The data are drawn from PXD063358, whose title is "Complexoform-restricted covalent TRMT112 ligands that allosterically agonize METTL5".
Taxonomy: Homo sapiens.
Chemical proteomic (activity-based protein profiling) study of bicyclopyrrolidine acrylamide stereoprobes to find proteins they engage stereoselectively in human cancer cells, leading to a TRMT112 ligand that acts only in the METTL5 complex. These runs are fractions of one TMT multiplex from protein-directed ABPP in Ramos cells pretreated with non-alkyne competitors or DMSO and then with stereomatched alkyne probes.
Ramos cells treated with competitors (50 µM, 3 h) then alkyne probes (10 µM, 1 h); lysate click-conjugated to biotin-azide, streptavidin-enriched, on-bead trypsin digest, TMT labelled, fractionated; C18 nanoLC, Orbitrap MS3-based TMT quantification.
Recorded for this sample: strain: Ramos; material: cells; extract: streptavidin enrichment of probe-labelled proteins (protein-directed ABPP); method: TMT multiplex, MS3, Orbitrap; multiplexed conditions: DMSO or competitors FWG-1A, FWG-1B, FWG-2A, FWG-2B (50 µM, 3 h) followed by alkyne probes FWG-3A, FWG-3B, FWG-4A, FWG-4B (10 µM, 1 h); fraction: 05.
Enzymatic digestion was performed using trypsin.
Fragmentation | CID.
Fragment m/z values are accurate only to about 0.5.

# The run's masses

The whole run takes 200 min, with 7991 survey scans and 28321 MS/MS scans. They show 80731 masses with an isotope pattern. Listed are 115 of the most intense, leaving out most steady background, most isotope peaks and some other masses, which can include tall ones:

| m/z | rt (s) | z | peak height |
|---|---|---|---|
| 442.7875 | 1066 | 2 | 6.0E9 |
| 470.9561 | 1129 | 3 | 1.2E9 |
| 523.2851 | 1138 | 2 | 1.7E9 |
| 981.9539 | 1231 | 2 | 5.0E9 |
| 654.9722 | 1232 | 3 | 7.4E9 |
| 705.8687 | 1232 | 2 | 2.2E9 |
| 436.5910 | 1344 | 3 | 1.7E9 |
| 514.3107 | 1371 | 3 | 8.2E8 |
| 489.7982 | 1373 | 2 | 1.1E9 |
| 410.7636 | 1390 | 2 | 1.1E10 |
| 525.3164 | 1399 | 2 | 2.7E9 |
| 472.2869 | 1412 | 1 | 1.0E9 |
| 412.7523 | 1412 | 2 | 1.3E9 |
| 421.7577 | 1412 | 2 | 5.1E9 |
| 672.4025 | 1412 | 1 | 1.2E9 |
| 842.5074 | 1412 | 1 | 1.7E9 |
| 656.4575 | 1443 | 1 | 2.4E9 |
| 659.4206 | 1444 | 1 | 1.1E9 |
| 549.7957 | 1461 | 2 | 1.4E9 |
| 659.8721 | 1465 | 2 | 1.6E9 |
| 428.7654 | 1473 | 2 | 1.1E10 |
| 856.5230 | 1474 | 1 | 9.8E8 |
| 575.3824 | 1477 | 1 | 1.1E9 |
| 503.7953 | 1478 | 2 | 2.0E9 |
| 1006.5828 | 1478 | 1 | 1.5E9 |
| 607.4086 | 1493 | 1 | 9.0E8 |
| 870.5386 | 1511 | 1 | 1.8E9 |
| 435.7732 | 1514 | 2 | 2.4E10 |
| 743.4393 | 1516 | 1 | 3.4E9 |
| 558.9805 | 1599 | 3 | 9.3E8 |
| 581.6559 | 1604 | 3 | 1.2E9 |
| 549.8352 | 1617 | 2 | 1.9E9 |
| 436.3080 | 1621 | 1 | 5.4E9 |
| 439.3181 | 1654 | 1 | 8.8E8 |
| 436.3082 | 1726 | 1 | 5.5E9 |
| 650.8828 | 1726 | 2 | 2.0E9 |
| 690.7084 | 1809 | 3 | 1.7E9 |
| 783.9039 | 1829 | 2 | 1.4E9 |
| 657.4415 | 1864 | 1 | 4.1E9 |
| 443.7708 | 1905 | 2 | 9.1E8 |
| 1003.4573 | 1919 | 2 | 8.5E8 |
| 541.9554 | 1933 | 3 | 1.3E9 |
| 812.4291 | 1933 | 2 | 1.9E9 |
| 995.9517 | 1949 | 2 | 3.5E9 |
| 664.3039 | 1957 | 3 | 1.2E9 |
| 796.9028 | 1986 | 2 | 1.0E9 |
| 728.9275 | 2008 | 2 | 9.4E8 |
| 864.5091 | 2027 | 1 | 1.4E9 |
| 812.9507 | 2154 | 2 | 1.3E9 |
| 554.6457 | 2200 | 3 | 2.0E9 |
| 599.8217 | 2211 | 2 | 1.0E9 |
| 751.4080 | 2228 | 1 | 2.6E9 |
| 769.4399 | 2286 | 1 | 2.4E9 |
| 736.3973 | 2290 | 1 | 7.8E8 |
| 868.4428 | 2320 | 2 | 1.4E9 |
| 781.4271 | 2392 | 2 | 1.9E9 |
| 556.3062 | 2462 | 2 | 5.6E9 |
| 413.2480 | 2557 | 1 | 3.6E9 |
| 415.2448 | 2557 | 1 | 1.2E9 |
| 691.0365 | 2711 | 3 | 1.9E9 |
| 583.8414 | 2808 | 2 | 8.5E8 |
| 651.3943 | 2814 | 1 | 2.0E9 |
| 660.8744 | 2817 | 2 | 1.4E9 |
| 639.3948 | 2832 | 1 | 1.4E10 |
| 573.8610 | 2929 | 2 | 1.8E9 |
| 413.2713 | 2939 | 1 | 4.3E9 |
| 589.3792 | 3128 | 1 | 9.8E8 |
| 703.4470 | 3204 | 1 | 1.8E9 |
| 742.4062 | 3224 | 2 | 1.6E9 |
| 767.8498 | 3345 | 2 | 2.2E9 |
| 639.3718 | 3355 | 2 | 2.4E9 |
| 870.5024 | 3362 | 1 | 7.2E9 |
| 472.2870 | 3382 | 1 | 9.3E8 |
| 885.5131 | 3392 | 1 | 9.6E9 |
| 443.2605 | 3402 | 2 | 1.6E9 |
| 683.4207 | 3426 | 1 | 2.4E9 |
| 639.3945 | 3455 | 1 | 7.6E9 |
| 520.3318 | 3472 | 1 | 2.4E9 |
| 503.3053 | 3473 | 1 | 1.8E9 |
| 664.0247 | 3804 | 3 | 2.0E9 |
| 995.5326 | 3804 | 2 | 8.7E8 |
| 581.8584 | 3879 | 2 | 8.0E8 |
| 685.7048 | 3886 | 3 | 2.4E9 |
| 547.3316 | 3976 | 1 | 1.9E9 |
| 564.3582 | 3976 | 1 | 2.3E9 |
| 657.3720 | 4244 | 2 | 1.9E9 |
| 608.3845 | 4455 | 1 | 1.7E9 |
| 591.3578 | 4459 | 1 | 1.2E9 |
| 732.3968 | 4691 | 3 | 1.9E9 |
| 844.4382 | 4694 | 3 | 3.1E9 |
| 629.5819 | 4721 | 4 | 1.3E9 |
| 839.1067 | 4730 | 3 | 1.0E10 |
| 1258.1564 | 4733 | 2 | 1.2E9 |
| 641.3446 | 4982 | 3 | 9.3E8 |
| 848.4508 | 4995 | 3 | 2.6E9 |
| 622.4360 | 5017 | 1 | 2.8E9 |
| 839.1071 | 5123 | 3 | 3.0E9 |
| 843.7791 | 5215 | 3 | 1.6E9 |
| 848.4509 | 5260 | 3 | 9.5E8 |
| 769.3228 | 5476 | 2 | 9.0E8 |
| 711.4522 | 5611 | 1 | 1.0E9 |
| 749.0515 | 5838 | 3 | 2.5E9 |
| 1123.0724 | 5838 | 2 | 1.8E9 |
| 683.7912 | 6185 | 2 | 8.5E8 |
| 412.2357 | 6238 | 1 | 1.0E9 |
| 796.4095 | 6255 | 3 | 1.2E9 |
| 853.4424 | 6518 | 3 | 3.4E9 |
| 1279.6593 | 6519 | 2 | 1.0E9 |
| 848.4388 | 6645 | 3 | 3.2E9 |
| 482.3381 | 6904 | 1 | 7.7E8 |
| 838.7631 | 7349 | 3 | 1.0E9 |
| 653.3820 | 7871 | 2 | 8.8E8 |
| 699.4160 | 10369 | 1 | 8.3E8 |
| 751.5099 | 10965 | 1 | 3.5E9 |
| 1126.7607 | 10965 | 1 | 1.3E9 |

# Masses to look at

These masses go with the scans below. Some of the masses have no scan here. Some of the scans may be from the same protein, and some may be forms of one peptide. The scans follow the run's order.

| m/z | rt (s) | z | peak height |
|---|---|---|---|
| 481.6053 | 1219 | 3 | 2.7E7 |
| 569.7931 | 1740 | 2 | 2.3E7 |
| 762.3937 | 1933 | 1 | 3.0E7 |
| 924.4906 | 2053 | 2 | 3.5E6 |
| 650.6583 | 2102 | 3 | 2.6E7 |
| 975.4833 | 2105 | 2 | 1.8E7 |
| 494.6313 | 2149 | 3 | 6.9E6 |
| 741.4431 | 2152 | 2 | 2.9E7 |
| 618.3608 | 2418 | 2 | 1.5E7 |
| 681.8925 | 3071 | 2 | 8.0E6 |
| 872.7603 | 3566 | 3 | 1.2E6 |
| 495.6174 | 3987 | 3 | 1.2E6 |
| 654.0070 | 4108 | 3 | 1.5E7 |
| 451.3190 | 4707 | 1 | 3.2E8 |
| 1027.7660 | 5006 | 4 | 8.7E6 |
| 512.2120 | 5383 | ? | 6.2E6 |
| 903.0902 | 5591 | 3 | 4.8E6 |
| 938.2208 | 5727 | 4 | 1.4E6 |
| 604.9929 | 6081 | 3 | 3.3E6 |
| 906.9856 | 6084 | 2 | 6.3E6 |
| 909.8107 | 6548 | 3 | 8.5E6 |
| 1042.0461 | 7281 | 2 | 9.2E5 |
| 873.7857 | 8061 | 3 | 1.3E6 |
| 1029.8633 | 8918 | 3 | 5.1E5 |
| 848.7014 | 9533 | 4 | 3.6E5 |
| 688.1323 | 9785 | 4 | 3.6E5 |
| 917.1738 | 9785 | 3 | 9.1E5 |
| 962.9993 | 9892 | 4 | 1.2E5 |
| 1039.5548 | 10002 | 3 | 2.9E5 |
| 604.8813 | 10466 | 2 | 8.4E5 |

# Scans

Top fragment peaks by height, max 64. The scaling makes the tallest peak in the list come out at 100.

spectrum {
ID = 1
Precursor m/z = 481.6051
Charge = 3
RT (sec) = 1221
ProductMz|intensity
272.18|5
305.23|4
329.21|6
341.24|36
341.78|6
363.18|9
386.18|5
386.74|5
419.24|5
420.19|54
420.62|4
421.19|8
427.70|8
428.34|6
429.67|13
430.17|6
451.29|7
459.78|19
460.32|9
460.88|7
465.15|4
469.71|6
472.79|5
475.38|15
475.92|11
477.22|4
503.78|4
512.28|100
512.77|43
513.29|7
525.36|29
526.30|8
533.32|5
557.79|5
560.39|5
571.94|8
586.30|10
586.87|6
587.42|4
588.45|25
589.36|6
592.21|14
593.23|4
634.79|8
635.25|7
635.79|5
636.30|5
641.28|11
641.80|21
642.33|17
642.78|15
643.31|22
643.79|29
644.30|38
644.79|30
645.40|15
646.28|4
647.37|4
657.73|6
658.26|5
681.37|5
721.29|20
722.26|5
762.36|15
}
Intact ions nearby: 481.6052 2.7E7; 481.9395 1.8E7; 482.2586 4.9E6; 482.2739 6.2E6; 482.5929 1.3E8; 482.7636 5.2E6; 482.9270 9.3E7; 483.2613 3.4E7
Likeliest peptide: (+304.21)-DLNDRPVGPR, 99%
Protein: RNA-binding protein 12B (RBM12B, Q8IXT5)
Assigned peaks: [(272.18, "y2+"), (329.21, "y3+"), (341.24, "y6++"), (420.19, "b1+"), (428.34, "y4+"), (459.78, "b5++"), (475.92, "parent-H2O+++"), (512.28, "y9++"), (525.36, "y5+"), (526.30, "y5+ 13C"), (533.32, "b2+"), (586.30, "b8++"), (647.37, "b3+"), (681.37, "y6+"), (762.36, "b4+")]

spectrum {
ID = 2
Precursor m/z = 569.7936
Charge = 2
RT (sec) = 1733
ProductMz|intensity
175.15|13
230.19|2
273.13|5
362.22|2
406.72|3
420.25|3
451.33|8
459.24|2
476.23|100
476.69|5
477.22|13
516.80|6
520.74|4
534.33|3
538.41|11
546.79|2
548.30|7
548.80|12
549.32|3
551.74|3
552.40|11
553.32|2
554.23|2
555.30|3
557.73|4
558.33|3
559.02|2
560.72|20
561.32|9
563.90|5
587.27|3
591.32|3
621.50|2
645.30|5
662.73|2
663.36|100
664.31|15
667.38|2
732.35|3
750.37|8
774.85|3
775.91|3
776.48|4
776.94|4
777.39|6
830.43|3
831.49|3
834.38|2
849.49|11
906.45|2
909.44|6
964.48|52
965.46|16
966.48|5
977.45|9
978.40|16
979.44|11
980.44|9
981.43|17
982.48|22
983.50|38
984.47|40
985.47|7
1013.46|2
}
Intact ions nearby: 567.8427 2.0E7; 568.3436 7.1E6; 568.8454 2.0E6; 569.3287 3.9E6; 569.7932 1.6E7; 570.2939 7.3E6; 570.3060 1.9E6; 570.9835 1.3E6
Likeliest peptide: (+304.21)-GWDSVDR, 99%
Protein: Solute carrier family 2, facilitated glucose transporter member 5 (SLC2A5, P22732)
Assigned peaks: [(175.15, "y1+"), (273.13, "y2-NH3+"), (362.22, "b1+"), (459.24, "y4-NH3+"), (476.23, "y4+"), (548.30, "b2+"), (560.72, "parent-H2O++"), (591.32, "y5+"), (645.30, "b3-H2O+"), (663.36, "b3+"), (664.31, "b3+ 13C"), (732.35, "b4-H2O+"), (750.37, "b4+"), (777.39, "y6+"), (831.49, "b5-H2O+"), (849.49, "b5+"), (964.48, "b6+"), (965.46, "b6+ 13C")]

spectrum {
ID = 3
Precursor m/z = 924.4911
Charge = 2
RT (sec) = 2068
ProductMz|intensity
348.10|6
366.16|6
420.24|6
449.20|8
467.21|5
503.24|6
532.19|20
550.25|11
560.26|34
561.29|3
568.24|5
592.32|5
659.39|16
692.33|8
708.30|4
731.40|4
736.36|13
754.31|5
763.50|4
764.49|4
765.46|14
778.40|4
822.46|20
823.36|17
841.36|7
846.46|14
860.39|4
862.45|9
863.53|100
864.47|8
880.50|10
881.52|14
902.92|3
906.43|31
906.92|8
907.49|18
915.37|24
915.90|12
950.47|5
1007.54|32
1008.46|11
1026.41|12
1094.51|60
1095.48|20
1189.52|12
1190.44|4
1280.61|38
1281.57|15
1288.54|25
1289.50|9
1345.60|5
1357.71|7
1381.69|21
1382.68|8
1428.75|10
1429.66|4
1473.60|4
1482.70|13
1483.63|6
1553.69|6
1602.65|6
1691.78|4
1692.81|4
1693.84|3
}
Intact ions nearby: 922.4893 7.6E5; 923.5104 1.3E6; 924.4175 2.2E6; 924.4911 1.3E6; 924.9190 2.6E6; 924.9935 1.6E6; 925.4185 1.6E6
Likeliest peptide: (+304.21)-DAPTIQQSSPGSSLR, 60%
Protein: Sialidase-3 (NEU3, Q9UQ49), if the peptide is right
Assigned peaks: [(420.24, "b1+"), (560.26, "a3+"), (915.37, "parent-H2O++"), (1357.71, "y13+"), (1428.75, "y14+"), (1429.66, "y14+ 13C"), (1473.60, "b12+")]

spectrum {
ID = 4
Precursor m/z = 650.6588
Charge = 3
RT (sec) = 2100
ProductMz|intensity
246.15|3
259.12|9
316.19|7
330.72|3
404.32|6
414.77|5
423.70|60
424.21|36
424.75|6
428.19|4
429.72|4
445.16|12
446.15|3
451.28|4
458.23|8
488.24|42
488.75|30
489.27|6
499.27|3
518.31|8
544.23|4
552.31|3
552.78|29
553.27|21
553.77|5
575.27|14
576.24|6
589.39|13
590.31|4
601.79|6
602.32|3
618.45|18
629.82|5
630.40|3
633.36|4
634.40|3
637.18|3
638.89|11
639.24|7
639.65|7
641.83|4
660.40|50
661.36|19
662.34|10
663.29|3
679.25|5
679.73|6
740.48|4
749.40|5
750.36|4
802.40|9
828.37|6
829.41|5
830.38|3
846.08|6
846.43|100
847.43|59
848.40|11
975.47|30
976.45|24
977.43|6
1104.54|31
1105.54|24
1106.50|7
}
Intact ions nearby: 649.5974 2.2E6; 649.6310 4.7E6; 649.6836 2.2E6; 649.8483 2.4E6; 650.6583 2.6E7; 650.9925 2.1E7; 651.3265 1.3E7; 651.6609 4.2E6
Likeliest peptide: (+304.21)-AAAAAWEEPSSGNGTAR, 99%
Protein: Protein RCC2 (RCC2, Q9P258)
Assigned peaks: [(246.15, "y2+"), (404.32, "y4+"), (423.70, "y9++"), (488.24, "y10++"), (518.31, "y5+ or b3+"), (552.78, "y11++ or b8++"), (575.27, "y6+"), (576.24, "y6+ 13C"), (589.39, "b4+"), (590.31, "b4+ 13C"), (660.40, "b5+"), (661.36, "b5+ 13C"), (662.34, "y7+"), (663.29, "y7+ 13C"), (749.40, "y8+"), (802.40, "b14++"), (846.43, "y9+"), (847.43, "y9+ 13C"), (975.47, "y10+"), (976.45, "y10+ 13C"), (1104.54, "y11+ or b8+")]

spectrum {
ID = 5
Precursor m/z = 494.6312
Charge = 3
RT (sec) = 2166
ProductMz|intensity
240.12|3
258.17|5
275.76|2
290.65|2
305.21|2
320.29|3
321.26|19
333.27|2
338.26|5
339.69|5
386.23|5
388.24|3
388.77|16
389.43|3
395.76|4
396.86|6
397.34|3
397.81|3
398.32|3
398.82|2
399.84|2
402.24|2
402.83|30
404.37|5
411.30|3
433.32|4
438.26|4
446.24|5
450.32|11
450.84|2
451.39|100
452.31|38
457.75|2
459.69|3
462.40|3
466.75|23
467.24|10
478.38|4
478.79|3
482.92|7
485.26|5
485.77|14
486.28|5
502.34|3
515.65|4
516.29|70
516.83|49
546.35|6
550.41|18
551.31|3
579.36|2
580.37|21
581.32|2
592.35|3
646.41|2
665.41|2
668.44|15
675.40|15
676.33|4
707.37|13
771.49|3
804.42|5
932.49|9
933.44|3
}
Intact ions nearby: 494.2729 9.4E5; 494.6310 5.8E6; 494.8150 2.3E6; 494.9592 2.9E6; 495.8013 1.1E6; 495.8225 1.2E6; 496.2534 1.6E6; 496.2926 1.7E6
Likeliest peptide: (+304.21)-QLEEQVK(+304.21), 99%
Protein: KN motif and ankyrin repeat domain-containing protein 2 (KANK2, Q63ZY3)
Assigned peaks: [(402.83, "b4++"), (404.37, "y4++"), (451.39, "y1+"), (452.31, "y1+ 13C"), (466.75, "b5++"), (516.29, "b6++"), (546.35, "b2+"), (550.41, "y2+"), (551.31, "y2+ 13C"), (675.40, "b3+"), (676.33, "b3+ 13C"), (804.42, "b4+"), (932.49, "b5+"), (933.44, "b5+ 13C")]

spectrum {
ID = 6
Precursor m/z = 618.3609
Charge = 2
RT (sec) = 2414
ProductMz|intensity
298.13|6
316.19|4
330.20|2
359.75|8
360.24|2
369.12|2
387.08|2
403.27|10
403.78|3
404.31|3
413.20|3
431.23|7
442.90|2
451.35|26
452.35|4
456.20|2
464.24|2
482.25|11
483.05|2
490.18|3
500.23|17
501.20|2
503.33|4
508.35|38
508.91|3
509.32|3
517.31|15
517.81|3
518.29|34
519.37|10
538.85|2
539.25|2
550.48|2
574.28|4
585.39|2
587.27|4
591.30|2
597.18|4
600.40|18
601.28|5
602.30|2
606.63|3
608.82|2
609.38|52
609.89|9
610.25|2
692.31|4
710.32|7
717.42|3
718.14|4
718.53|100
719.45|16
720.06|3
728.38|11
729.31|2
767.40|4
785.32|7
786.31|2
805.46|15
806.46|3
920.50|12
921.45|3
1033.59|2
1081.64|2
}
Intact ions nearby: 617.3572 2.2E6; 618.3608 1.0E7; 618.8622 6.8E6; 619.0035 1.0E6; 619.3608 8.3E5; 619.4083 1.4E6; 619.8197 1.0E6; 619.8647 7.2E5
Likeliest peptide: TTLDSPLGK(+304.21), 99%
Protein: Methylated-DNA--protein-cysteine methyltransferase (MGMT, P16455)
Assigned peaks: [(298.13, "b3-H2O+"), (316.19, "b3+"), (359.75, "y4++"), (403.27, "y5++ or a4+"), (413.20, "b4-H2O+"), (431.23, "b4+"), (451.35, "y1+"), (452.35, "y1+ 13C"), (500.23, "b5-H2O+"), (501.20, "b5-H2O+ 13C"), (508.35, "y2+"), (517.31, "y7++"), (518.29, "b5+"), (519.37, "b5+ 13C"), (587.27, "a6+"), (609.38, "parent-H2O++"), (710.32, "b7-H2O+"), (718.53, "y4+"), (719.45, "y4+ 13C"), (728.38, "b7+"), (729.31, "b7+ 13C"), (767.40, "b8-H2O+"), (785.32, "b8+"), (786.31, "b8+ 13C"), (805.46, "y5+"), (806.46, "y5+ 13C"), (920.50, "y6+"), (921.45, "y6+ 13C"), (1033.59, "y7+")]

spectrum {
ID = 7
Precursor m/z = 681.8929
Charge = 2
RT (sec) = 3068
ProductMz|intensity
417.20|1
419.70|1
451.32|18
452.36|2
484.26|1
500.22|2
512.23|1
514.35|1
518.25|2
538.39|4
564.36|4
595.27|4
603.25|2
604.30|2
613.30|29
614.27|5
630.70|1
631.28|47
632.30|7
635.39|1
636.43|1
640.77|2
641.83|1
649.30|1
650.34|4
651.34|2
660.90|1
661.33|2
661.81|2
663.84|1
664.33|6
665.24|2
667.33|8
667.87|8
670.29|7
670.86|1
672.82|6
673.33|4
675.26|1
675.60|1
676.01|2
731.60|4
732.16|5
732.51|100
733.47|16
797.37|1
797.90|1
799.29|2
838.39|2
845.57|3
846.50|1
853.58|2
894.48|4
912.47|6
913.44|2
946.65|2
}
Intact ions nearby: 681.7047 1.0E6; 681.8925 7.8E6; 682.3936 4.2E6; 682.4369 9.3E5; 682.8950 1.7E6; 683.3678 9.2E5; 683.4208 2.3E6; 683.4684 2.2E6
Likeliest peptide: TDAETLPALK(+304.21), 99%
Protein: Bifunctional 3'-phosphoadenosine 5'-phosphosulfate synthase 1 (PAPSS1, O43252)
Assigned peaks: [(451.32, "y1+"), (452.36, "y1+ 13C"), (518.25, "b5+"), (538.39, "y7++"), (564.36, "y2+"), (603.25, "a6+"), (613.30, "b6-H2O+"), (614.27, "b6-H2O+ 13C"), (631.28, "b6+"), (632.30, "b6+ 13C"), (732.51, "y4+"), (733.47, "y4+ 13C"), (845.57, "y5+"), (846.50, "y5+ 13C"), (894.48, "b9-H2O+"), (912.47, "b9+"), (913.44, "b9+ 13C"), (946.65, "y6+")]

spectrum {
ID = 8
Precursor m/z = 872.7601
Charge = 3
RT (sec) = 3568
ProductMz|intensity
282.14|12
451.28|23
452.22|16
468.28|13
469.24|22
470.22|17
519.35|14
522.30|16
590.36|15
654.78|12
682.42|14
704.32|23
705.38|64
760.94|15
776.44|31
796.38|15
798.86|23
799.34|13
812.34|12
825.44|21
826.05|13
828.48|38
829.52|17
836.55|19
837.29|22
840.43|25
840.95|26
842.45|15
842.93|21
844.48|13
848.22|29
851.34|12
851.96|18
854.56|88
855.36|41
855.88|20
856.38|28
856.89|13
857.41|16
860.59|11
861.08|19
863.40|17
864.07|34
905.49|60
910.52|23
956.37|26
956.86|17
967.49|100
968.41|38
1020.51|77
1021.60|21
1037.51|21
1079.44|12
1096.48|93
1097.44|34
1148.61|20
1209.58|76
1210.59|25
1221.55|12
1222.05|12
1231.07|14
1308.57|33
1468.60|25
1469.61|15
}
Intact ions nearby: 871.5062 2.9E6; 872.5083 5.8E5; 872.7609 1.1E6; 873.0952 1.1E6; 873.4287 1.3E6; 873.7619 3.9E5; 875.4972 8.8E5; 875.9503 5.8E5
Likeliest peptide: TLADAEDK(+304.21)C(+57.02)VIEGNNC(+57.02)TFVR, 99%
Protein: Poly(A) RNA polymerase, mitochondrial (MTPAP, Q9NVV4)
Assigned peaks: [(522.30, "y4+"), (654.78, "y11++ or b9++"), (682.42, "y5+"), (704.32, "b10++"), (760.94, "b11++"), (796.38, "y6+"), (825.44, "b12++"), (910.52, "y7+"), (967.49, "y8+"), (968.41, "y8+ 13C"), (1079.44, "y9-NH3+"), (1096.48, "y9+"), (1097.44, "y9+ 13C"), (1148.61, "b8+"), (1209.58, "y10+"), (1210.59, "y10+ 13C"), (1222.05, "b19++"), (1308.57, "y11+ or b9+"), (1468.60, "y12+"), (1469.61, "y12+ 13C")]

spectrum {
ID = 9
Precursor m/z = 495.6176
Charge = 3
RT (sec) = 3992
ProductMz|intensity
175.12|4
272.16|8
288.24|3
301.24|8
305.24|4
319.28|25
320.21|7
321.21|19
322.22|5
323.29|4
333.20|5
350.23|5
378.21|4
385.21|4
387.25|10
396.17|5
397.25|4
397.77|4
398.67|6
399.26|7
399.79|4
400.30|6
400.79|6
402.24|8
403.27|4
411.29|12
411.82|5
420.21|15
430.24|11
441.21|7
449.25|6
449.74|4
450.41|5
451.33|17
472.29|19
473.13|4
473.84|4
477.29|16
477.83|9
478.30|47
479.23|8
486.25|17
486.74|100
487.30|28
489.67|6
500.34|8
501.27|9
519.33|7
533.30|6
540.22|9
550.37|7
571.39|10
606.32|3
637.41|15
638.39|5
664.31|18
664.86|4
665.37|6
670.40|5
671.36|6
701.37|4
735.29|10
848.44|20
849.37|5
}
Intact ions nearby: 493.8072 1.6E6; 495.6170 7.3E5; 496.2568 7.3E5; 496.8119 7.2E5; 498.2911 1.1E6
Likeliest peptide: (+304.21)-DEDALHLVLR, 99%
Protein: Sialidase-3 (NEU3, Q9UQ49)
Assigned peaks: [(175.12, "y1+"), (288.24, "y2+"), (319.28, "y5++"), (387.25, "y3+"), (411.29, "y7++"), (420.21, "b1+"), (500.34, "y4+"), (533.30, "y9++"), (637.41, "y5+"), (638.39, "y5+ 13C"), (664.31, "b3+"), (735.29, "b4+"), (848.44, "b5+"), (849.37, "b5+ 13C")]

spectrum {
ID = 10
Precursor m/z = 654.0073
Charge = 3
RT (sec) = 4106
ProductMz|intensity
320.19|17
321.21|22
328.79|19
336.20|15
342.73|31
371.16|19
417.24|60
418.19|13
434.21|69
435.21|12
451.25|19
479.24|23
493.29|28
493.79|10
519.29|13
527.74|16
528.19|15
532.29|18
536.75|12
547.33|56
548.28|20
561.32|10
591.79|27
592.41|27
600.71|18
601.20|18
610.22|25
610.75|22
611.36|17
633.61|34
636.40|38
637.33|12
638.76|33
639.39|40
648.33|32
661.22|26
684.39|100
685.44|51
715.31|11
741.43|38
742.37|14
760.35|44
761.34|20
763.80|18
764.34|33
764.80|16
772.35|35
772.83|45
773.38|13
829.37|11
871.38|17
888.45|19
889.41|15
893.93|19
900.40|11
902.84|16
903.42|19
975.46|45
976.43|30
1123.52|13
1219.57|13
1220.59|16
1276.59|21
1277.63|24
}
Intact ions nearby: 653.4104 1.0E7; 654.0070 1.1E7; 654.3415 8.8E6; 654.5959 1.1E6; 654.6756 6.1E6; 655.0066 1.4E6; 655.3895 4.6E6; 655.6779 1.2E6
Likeliest peptide: (+304.21)-ELHGPFSQVEDLER, 99%
Protein: Kinesin-like protein KIF22 (KIF22, Q14807)
Assigned peaks: [(342.73, "b3++"), (371.16, "b4++"), (417.24, "y3+"), (418.19, "y3+ 13C"), (434.21, "b1+"), (435.21, "b1+ 13C"), (493.29, "b6++"), (519.29, "a2+"), (527.74, "b7-H2O++"), (532.29, "y4+"), (536.75, "b7++"), (547.33, "b2+"), (548.28, "b2+ 13C"), (591.79, "b8-H2O++"), (600.71, "b8++"), (610.22, "y10++"), (638.76, "y11++"), (648.33, "parent-H2O+++"), (661.22, "y5+"), (684.39, "b3+"), (685.44, "b3+ 13C"), (741.43, "b4+"), (760.35, "y6+"), (761.34, "y6+ 13C"), (764.34, "y13++"), (772.83, "b11++"), (871.38, "y7-NH3+"), (888.45, "y7+"), (893.93, "b13++"), (975.46, "y8+"), (976.43, "y8+ 13C"), (1219.57, "y10+"), (1276.59, "y11+")]

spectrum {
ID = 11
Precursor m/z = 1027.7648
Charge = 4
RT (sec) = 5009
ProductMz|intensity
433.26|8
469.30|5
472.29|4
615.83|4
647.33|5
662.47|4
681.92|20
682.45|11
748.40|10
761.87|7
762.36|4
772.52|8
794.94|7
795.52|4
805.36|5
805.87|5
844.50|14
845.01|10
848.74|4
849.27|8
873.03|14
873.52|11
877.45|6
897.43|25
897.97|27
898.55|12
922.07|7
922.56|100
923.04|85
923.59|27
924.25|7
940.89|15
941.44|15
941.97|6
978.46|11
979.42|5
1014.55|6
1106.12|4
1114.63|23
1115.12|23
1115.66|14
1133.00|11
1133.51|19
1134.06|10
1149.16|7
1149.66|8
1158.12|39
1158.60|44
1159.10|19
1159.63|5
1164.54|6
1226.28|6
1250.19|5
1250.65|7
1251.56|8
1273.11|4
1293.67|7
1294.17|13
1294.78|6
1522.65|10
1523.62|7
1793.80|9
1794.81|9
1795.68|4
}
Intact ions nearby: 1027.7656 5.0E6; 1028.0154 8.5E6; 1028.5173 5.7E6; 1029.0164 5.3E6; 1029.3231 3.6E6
Likeliest peptide: (+304.21)-EAK(+304.21)PGAAEPEVGVPSSLSPSSPSSSWTETDVEER, 99%
Protein: 2',5'-phosphodiesterase 12 (PDE12, Q6L8Q7)
Assigned peaks: [(433.26, "y3+"), (469.30, "b3++"), (647.33, "y5+"), (681.92, "b8++"), (748.40, "y6+"), (761.87, "y13++"), (794.94, "b10++"), (805.36, "y14++"), (844.50, "b11++"), (873.03, "b12++"), (877.45, "y7+"), (897.43, "y16++"), (922.56, "b13++"), (940.89, "y17++"), (978.46, "y8+"), (979.42, "y8+ 13C"), (1014.55, "b15++"), (1115.12, "b17++"), (1133.00, "y21++"), (1149.16, "b18-H2O++"), (1158.60, "b18++"), (1164.54, "y9+"), (1250.19, "b20++"), (1251.56, "y10+"), (1294.17, "b21++"), (1522.65, "y13+"), (1523.62, "y13+ 13C"), (1793.80, "y16+"), (1794.81, "y16+ 13C")]

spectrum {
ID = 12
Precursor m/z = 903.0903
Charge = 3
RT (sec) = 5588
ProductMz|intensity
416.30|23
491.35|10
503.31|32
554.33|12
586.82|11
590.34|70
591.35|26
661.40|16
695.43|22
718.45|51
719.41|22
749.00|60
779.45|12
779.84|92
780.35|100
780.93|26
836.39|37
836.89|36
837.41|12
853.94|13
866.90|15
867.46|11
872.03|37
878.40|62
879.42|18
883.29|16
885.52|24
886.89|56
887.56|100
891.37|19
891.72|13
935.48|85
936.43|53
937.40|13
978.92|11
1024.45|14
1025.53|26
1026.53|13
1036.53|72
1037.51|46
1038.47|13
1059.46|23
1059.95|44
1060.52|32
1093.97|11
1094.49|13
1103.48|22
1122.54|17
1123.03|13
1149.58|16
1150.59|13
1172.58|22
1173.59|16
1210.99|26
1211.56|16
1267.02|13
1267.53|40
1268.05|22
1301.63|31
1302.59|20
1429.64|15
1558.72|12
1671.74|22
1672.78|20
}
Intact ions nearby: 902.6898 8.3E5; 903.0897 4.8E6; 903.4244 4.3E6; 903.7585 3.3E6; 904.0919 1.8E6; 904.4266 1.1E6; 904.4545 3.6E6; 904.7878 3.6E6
Likeliest peptide: (+304.21)-GEGFSDQFEQEITGC(+57.02)GASSGALR, 99%
Protein: DENN domain-containing protein 1C (DENND1C, Q8IV53)
Assigned peaks: [(416.30, "y4+"), (491.35, "b2+"), (503.31, "y5+"), (586.82, "b8++"), (590.34, "y6+"), (591.35, "y6+ 13C"), (661.40, "y7+"), (695.43, "b4+"), (718.45, "y8+"), (719.41, "y8+ 13C"), (780.35, "b11++"), (836.39, "b12++"), (878.40, "y9+"), (886.89, "b13++"), (935.48, "y10+"), (936.43, "y10+ 13C"), (1024.45, "b16++"), (1025.53, "b7+"), (1026.53, "b7+ 13C"), (1036.53, "y11+"), (1037.51, "y11+ 13C"), (1059.95, "b17++"), (1093.97, "b18-H2O++"), (1103.48, "b18++"), (1149.58, "y12+"), (1150.59, "y12+ 13C"), (1172.58, "b8+"), (1210.99, "b21++"), (1267.53, "b22++"), (1301.63, "b9+"), (1302.59, "b9+ 13C"), (1429.64, "b10+"), (1558.72, "b11+"), (1671.74, "b12+"), (1672.78, "b12+ 13C")]

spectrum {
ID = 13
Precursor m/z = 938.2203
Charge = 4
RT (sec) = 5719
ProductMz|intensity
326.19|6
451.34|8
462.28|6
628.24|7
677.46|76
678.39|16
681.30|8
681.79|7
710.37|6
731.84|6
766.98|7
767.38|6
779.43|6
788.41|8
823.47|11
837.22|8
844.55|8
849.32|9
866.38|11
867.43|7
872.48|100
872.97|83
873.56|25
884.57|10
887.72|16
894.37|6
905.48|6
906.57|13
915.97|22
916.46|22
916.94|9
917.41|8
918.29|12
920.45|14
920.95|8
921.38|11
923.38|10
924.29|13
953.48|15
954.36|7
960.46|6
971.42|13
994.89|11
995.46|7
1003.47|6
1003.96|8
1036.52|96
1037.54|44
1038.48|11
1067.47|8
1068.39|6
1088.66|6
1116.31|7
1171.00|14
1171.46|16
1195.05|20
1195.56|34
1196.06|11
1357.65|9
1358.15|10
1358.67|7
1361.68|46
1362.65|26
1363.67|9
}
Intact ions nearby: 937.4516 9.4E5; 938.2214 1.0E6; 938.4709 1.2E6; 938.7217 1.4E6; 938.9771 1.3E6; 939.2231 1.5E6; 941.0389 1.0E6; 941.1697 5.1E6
Likeliest peptide: (+304.21)-SC(+57.02)DGAAGLPEVPAESSSSPPGSEVASLTQPEK(+304.21), 90%
Protein: KN motif and ankyrin repeat domain-containing protein 2 (KANK2, Q63ZY3)
Assigned peaks: [(451.34, "y1+"), (677.46, "y3+"), (678.39, "y3+ 13C"), (767.38, "a5+"), (788.41, "y4-NH3+"), (866.38, "b6+"), (867.43, "b6+ 13C"), (872.48, "y14++"), (905.48, "b7-H2O+"), (906.57, "y5+"), (915.97, "y15++"), (923.38, "b7+"), (960.46, "b17++"), (1003.96, "b18++"), (1036.52, "b8+"), (1037.54, "b8+ 13C"), (1088.66, "y7-H2O+"), (1195.56, "y21++"), (1358.15, "y24++"), (1361.68, "b11+"), (1362.65, "b11+ 13C")]

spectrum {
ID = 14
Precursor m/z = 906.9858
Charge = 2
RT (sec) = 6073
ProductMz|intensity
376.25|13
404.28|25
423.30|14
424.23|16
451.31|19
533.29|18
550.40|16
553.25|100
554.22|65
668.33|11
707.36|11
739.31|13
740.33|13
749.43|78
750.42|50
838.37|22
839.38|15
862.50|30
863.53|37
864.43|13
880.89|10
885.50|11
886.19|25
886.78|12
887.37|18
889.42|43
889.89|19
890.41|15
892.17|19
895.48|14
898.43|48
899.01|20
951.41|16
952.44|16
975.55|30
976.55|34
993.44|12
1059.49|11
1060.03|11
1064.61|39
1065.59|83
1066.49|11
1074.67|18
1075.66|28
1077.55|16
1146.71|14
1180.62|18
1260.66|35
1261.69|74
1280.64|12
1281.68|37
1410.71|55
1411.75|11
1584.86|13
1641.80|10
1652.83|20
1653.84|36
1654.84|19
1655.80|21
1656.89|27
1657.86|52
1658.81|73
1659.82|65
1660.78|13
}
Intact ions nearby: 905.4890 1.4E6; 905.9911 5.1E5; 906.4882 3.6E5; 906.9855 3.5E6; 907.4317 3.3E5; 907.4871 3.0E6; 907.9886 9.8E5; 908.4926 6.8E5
Likeliest peptide: (+304.21)-VETDIIVADFSSGR, 99%
Protein: Inactive hydroxysteroid dehydrogenase-like protein 1 (HSDL1, Q3SXM5)
Assigned peaks: [(376.25, "a1+"), (404.28, "b1+"), (533.29, "b2+"), (553.25, "y5+"), (668.33, "y6+"), (739.31, "y7+"), (749.43, "b4+"), (838.37, "y8+"), (839.38, "y8+ 13C"), (862.50, "b5+"), (898.43, "parent-H2O++"), (951.41, "y9+"), (975.55, "b6+"), (1064.61, "y10+"), (1074.67, "b7+"), (1260.66, "b9+"), (1280.64, "y12+")]

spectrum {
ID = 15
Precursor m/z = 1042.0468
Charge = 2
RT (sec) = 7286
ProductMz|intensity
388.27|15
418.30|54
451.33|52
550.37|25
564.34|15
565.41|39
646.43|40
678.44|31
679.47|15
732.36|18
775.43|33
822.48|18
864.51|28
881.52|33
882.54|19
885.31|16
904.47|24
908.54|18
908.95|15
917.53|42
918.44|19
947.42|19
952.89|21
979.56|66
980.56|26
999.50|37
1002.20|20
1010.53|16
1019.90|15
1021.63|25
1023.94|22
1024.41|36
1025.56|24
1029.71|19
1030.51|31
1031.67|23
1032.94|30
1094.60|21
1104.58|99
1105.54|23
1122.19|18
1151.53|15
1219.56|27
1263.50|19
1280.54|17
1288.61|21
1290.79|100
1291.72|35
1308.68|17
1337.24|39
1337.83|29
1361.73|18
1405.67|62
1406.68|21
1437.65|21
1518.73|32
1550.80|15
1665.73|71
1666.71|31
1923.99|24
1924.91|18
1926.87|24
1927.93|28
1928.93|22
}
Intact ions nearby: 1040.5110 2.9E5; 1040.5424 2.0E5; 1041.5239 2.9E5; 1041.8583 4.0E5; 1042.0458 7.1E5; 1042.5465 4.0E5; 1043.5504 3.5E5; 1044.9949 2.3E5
Likeliest peptide: (+304.21)-IFLGEDAEEEIGTLSR, 99%
Protein: Retinoblastoma-like protein 2 (RBL2, Q08999)
Assigned peaks: [(418.30, "b1+"), (565.41, "b2+"), (646.43, "y6+"), (678.44, "b3+"), (679.47, "b3+ 13C"), (775.43, "y7+"), (864.51, "b5+"), (904.47, "y8+"), (979.56, "b6+"), (980.56, "b6+ 13C"), (1032.94, "parent-H2O++"), (1104.58, "y10+"), (1105.54, "y10+ 13C"), (1219.56, "y11+"), (1308.68, "b9+"), (1405.67, "y13+"), (1406.68, "y13+ 13C"), (1437.65, "b10+"), (1518.73, "y14+"), (1550.80, "b11+"), (1665.73, "y15+"), (1666.71, "y15+ 13C")]

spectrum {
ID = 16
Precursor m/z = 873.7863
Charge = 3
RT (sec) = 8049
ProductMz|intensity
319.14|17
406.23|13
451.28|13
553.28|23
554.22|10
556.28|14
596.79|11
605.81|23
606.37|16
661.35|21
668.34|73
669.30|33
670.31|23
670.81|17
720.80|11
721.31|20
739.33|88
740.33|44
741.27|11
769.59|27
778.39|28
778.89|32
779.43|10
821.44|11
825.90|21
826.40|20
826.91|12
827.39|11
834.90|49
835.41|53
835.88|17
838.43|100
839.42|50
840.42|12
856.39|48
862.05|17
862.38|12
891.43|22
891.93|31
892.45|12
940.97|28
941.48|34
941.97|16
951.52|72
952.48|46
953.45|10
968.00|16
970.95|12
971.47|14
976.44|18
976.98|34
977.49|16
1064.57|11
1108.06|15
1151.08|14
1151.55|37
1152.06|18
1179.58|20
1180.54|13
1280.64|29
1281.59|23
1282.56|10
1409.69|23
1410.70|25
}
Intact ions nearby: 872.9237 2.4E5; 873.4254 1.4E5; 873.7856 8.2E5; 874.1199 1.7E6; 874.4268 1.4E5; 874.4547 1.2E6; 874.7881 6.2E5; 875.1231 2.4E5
Relative to scan 14, the neutral mass is about 806.38 Da heavier. Recurring here: scan 14's y5+, y6+, y7+, y8+, y9+, y10+ and y12+.
Likeliest peptide: DIADTYK(+304.21)VETDIIVADFSSGR, 99%
Protein: Inactive hydroxysteroid dehydrogenase-like protein 1 (HSDL1, Q3SXM5)
Assigned peaks: [(319.14, "y3+"), (406.23, "y4+"), (553.28, "y5+"), (554.22, "y5+ 13C"), (556.28, "b7++"), (605.81, "b8++"), (661.35, "b6-H2O+ or b9-H2O++"), (668.34, "y6+"), (669.30, "y6+ 13C"), (720.80, "b10++"), (739.33, "y7+"), (740.33, "y7+ 13C"), (769.59, "b11-H2O++"), (778.89, "b11++"), (825.90, "b12-H2O++"), (834.90, "b12++"), (838.43, "y8+"), (839.42, "y8+ 13C"), (891.93, "b13++"), (941.48, "b14++"), (951.52, "y9+"), (952.48, "y9+ 13C"), (971.47, "y15++"), (976.98, "b15++"), (1064.57, "y10+"), (1108.06, "b17++"), (1151.55, "b18++"), (1179.58, "y11+"), (1180.54, "y11+ 13C"), (1280.64, "y12+"), (1281.59, "y12+ 13C"), (1409.69, "y13+")]

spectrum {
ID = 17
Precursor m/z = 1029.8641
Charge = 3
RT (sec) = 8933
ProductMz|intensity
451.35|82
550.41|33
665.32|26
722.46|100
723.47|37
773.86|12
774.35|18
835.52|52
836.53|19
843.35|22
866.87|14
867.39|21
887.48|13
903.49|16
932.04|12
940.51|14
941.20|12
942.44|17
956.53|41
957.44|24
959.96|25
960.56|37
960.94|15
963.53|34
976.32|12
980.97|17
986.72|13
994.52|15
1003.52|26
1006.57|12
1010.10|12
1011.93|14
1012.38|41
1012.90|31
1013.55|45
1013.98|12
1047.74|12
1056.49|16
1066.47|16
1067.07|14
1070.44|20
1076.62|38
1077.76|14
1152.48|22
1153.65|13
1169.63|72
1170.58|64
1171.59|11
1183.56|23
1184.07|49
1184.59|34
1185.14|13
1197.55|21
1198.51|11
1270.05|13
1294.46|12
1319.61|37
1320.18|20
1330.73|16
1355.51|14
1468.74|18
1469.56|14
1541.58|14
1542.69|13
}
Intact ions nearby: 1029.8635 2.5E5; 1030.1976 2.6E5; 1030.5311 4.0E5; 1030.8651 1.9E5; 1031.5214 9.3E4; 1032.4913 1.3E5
Likeliest peptide: EEAVAEDVLNVDAWQDGAVLQIGDVK(+304.21), 99%
Protein: 2',5'-phosphodiesterase 12 (PDE12, Q6L8Q7)
Assigned peaks: [(451.35, "y1+"), (550.41, "y2+"), (665.32, "y3+"), (722.46, "y4+"), (723.47, "y4+ 13C"), (835.52, "y5+"), (836.53, "y5+ 13C"), (843.35, "b8+"), (867.39, "y13++"), (956.53, "b9+"), (957.44, "b9+ 13C"), (959.96, "y15++"), (963.53, "y6+"), (1006.57, "b19++"), (1066.47, "y17++"), (1070.44, "b10+"), (1076.62, "y7+"), (1077.76, "y7+ 13C"), (1169.63, "b11+"), (1170.58, "b11+ 13C"), (1184.07, "b22++"), (1319.61, "b25++"), (1355.51, "b13+"), (1541.58, "b14+"), (1542.69, "b14+ 13C")]

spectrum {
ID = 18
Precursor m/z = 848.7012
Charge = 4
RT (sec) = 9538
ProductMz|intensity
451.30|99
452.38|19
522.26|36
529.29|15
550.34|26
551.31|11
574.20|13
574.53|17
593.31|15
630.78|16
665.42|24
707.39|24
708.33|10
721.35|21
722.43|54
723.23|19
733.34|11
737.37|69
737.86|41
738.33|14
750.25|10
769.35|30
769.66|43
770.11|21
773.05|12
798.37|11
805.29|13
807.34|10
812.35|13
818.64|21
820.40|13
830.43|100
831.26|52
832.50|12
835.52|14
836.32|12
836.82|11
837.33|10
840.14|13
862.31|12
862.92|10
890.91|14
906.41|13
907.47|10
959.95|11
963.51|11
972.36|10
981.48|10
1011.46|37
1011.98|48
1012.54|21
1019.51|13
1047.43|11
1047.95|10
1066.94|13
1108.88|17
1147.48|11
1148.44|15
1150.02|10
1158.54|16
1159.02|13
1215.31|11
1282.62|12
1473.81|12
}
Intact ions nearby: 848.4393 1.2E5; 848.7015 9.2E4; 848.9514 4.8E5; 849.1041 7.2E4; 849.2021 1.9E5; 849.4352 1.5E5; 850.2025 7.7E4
Against scan 17, the neutral mass is about 304.21 Da heavier. Recurring here: scan 17's y1+, y2+, y3+, y4+, y5+, y6+, y15++ and y17++. Moved by the same mass, divided by the ion's charge: that scan's b8+ to 1147.48, b11+ to 1473.81, b19++ to 1158.54.
Likeliest peptide: (+304.21)-EEAVAEDVLNVDAWQDGAVLQIGDVK(+304.21), 90%
Protein: 2',5'-phosphodiesterase 12 (PDE12, Q6L8Q7)
Assigned peaks: [(451.30, "y1+"), (452.38, "y1+ 13C"), (550.34, "y2+"), (551.31, "y2+ 13C"), (665.42, "y3+"), (722.43, "y4+"), (733.34, "b4+"), (737.37, "b11++"), (830.43, "b13++"), (835.52, "y5+"), (959.95, "y15++"), (963.51, "y6+"), (1066.94, "y17++"), (1108.88, "b18++"), (1147.48, "b8+"), (1158.54, "b19++"), (1215.31, "b20++"), (1473.81, "b11+")]

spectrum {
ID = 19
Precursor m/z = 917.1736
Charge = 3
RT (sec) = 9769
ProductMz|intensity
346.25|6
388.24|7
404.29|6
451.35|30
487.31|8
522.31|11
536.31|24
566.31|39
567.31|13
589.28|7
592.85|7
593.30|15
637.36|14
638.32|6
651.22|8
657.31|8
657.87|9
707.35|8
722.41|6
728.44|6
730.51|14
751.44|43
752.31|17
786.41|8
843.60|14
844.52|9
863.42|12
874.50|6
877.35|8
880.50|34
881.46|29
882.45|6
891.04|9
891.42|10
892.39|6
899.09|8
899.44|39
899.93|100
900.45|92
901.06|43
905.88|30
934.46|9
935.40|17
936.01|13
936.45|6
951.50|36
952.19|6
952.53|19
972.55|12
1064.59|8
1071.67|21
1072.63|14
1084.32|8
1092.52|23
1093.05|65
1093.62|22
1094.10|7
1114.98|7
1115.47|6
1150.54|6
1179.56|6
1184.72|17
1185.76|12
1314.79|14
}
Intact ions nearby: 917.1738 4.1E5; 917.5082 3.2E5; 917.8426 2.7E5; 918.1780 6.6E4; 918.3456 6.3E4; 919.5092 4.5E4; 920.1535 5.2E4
Likeliest peptide: (+304.21)-VAIAALEVLEEENLAENADK(+304.21), 99%
Protein: Ornithine aminotransferase, mitochondrial (OAT, P04181)
Assigned peaks: [(404.29, "b1+"), (451.35, "y1+"), (536.31, "b8++"), (566.31, "y2+"), (567.31, "y2+ 13C"), (592.85, "b9++"), (637.36, "y3+"), (638.32, "y3+ 13C"), (657.87, "b10++"), (722.41, "b11++"), (730.51, "b5+"), (751.44, "y4+"), (752.31, "y4+ 13C"), (786.41, "b12++"), (843.60, "b6+ or b13++"), (863.42, "y5-NH3+"), (880.50, "y5+"), (891.04, "b14-H2O++"), (899.93, "b14++"), (934.46, "y6-NH3+"), (935.40, "b15++"), (951.50, "y6+"), (972.55, "b7+"), (1064.59, "y7+"), (1071.67, "b8+"), (1072.63, "b8+ 13C"), (1093.05, "b18++"), (1184.72, "b9+"), (1185.76, "b9+ 13C")]

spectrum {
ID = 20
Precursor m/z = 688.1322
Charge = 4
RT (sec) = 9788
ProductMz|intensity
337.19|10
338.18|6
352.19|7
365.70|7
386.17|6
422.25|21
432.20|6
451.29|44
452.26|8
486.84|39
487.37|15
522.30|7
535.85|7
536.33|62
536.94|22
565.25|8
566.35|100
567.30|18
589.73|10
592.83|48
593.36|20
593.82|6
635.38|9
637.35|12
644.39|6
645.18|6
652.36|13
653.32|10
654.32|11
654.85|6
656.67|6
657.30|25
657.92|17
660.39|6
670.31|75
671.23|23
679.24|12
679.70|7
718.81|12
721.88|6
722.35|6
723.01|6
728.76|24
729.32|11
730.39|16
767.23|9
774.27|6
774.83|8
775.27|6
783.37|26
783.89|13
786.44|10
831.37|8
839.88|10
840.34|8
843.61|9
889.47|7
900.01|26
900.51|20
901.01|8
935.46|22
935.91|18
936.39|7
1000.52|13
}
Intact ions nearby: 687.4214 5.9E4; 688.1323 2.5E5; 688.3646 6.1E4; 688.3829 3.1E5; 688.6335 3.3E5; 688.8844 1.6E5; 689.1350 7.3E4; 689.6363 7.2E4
Same neutral mass as scan 19, at another charge and at about the same time. The peaks in common include scan 19's b8++, b9++, b12++, b14++, b15++, y1+, y2+ and y3+.
Likeliest peptide: (+304.21)-VAIAALEVLEEENLAENADK(+304.21), 99%
Protein: Ornithine aminotransferase, mitochondrial (OAT, P04181)
Assigned peaks: [(451.29, "y1+"), (452.26, "y1+ 13C"), (486.84, "b7++"), (536.33, "b8++"), (566.35, "y2+"), (567.30, "y2+ 13C"), (592.83, "b9++"), (637.35, "y3+"), (654.32, "y9++"), (657.30, "b10++"), (718.81, "y10++"), (721.88, "b11++"), (730.39, "b5+"), (783.37, "y11++"), (786.44, "b12++"), (839.88, "y12++"), (843.61, "b6+ or b13++"), (889.47, "y13++"), (900.01, "b14++"), (935.46, "b15++"), (1000.52, "b16++")]

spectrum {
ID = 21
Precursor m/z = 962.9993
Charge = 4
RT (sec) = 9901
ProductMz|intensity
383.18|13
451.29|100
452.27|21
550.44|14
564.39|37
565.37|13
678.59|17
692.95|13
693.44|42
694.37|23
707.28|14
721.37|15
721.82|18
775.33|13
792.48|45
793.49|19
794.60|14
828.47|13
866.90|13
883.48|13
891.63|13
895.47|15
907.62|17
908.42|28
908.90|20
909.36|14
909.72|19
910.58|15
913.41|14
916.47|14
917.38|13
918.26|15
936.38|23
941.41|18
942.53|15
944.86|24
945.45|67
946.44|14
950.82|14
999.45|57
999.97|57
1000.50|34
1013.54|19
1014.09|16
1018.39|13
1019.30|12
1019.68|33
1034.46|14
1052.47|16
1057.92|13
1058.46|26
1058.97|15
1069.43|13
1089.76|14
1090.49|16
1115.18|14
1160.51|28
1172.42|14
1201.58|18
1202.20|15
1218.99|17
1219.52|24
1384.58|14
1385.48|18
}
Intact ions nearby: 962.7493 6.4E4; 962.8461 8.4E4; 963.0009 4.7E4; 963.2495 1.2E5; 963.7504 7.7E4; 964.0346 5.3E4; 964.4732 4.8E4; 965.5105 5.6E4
Likeliest peptide: (+304.21)-SYEDDVEELGLNFTVVNNDLGEAQVVELK(+304.21) via the M+2 peak, 90%
Protein: Ubiquitin-protein ligase E3C (UBE3C, Q15386)
Assigned peaks: [(451.29, "y1+"), (452.27, "y1+ 13C"), (564.39, "y2+"), (565.37, "y2+ 13C"), (693.44, "y3+"), (694.37, "y3+ 13C"), (792.48, "y4+"), (793.49, "y4+ 13C"), (891.63, "y5+"), (916.47, "y14++"), (999.45, "b15-H2O++"), (1013.54, "b6+"), (1019.68, "y6+"), (1057.92, "b16++"), (1115.18, "b17++"), (1384.58, "b9+")]

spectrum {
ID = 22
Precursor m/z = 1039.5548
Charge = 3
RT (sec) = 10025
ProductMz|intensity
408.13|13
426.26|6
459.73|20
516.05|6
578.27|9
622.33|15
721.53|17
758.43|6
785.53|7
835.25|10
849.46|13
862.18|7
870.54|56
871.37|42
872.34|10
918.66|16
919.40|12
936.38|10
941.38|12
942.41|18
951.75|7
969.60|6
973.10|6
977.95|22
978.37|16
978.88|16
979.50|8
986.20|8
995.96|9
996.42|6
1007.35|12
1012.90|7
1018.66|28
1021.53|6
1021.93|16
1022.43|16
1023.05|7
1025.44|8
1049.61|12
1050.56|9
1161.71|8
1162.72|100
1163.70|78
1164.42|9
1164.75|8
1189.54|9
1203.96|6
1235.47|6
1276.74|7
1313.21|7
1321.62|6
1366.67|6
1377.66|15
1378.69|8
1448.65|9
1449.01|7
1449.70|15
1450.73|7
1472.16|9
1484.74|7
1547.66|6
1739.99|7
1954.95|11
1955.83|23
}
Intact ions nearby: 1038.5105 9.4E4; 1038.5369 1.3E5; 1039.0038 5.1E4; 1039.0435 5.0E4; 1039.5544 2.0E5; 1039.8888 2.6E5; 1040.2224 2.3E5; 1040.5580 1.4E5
Likeliest peptide: (+304.21)-GIFVQSLIPFYVATSM(+15.99)TAPSNFLHR, 99%
Protein: Inactive hydroxysteroid dehydrogenase-like protein 1 (HSDL1, Q3SXM5)
Assigned peaks: [(408.13, "y3-NH3+"), (622.33, "b3+"), (721.53, "b4+"), (785.53, "b11++"), (835.25, "b12++"), (849.46, "b5+"), (870.54, "y7+ or b13++"), (918.66, "b6-H2O+"), (919.40, "y24+++ or b6-NH3+"), (936.38, "b6+"), (941.38, "y8+"), (977.95, "y17++"), (1025.44, "y9-NH3+ or y18-H2O++"), (1049.61, "b7+"), (1050.56, "b7+ 13C"), (1162.72, "b8+"), (1163.70, "b8+ 13C"), (1189.54, "y10+"), (1276.74, "y11+"), (1321.62, "y23++"), (1377.66, "y12+"), (1378.69, "y12+ 13C"), (1448.65, "y13+"), (1472.16, "b24++"), (1547.66, "y14+"), (1739.99, "b13+"), (1954.95, "y17+")]

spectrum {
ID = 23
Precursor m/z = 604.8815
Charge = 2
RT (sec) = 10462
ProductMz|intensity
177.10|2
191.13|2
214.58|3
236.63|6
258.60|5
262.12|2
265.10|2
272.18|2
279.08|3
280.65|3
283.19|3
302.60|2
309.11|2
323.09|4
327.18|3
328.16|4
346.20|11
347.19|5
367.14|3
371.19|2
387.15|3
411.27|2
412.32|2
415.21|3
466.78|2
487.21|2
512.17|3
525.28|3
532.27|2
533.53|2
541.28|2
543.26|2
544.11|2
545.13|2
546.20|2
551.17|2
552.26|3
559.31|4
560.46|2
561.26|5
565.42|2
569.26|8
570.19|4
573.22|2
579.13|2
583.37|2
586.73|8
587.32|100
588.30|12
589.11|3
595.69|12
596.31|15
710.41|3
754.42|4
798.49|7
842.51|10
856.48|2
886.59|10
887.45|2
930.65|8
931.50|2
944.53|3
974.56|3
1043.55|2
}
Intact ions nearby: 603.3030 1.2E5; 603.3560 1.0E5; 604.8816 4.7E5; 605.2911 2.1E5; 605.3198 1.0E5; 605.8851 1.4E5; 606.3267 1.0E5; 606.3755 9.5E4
Likeliest peptide: no peptide assigned

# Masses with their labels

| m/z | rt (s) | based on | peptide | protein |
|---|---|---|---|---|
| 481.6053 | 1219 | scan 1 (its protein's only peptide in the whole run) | (+304.21)-DLNDRPVGPR | RBM12B (rests on one peptide) |
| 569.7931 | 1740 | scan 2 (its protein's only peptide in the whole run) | (+304.21)-GWDSVDR | SLC2A5 (rests on one peptide) |
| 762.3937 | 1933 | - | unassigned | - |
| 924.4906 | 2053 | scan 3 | (+304.21)-DAPTIQQSSPGSSLR (uncertain) | NEU3, if the peptide is right |
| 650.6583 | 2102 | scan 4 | (+304.21)-AAAAAWEEPSSGNGTAR | RCC2 |
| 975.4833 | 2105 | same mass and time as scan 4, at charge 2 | (+304.21)-AAAAAWEEPSSGNGTAR | RCC2 |
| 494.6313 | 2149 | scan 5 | (+304.21)-QLEEQVK(+304.21) | KANK2 |
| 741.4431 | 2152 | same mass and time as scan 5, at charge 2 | (+304.21)-QLEEQVK(+304.21) | KANK2 |
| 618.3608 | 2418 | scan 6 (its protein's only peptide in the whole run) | TTLDSPLGK(+304.21) | MGMT (rests on one peptide) |
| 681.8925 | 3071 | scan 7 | TDAETLPALK(+304.21) | PAPSS1 |
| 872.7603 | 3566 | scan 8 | TLADAEDK(+304.21)C(+57.02)VIEGNNC(+57.02)TFVR | MTPAP |
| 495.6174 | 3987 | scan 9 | (+304.21)-DEDALHLVLR | NEU3 |
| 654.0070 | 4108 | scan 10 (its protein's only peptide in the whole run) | (+304.21)-ELHGPFSQVEDLER | KIF22 (rests on one peptide) |
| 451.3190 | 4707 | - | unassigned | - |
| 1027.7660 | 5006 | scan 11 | (+304.21)-EAK(+304.21)PGAAEPEVGVPSSLSPSSPSSSWTETDVEER | PDE12 |
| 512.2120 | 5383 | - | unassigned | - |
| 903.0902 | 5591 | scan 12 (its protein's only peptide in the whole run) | (+304.21)-GEGFSDQFEQEITGC(+57.02)GASSGALR | DENND1C (rests on one peptide) |
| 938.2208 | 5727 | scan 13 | (+304.21)-SC(+57.02)DGAAGLPEVPAESSSSPPGSEVASLTQPEK(+304.21) | KANK2 |
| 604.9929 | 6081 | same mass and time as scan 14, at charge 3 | (+304.21)-VETDIIVADFSSGR | HSDL1 |
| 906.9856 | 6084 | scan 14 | (+304.21)-VETDIIVADFSSGR | HSDL1 |
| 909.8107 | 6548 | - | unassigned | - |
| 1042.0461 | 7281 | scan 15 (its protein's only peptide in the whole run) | (+304.21)-IFLGEDAEEEIGTLSR | RBL2 (rests on one peptide) |
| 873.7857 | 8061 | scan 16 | DIADTYK(+304.21)VETDIIVADFSSGR | HSDL1 |
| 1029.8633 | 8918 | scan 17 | EEAVAEDVLNVDAWQDGAVLQIGDVK(+304.21) | PDE12 |
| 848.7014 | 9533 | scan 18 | (+304.21)-EEAVAEDVLNVDAWQDGAVLQIGDVK(+304.21) | PDE12 |
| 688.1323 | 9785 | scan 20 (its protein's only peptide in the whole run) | (+304.21)-VAIAALEVLEEENLAENADK(+304.21) | OAT (rests on one peptide) |
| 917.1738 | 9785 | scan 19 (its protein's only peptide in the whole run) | (+304.21)-VAIAALEVLEEENLAENADK(+304.21) | OAT (rests on one peptide) |
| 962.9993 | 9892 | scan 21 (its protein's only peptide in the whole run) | (+304.21)-SYEDDVEELGLNFTVVNNDLGEAQVVELK(+304.21) via the M+2 peak | UBE3C (rests on one peptide) |
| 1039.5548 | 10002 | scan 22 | (+304.21)-GIFVQSLIPFYVATSM(+15.99)TAPSNFLHR | HSDL1 |
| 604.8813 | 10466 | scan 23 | unassigned | - |

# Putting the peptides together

- Scans 5 and 13: 2 peptides of KN motif and ankyrin repeat domain-containing protein 2 (KANK2, Q63ZY3). These scans cover residues 201-207 and 411-442 of its 851 residues.
- Scans 11, 17 and 18: 2 peptides of 2',5'-phosphodiesterase 12 (PDE12, Q6L8Q7). These scans cover residues 129-154 and 200-233 of its 609 residues.
- Scans 14, 16 and 22: 3 peptides of Inactive hydroxysteroid dehydrogenase-like protein 1 (HSDL1, Q3SXM5). These scans cover residues 110-130 and 240-264 of its 330 residues.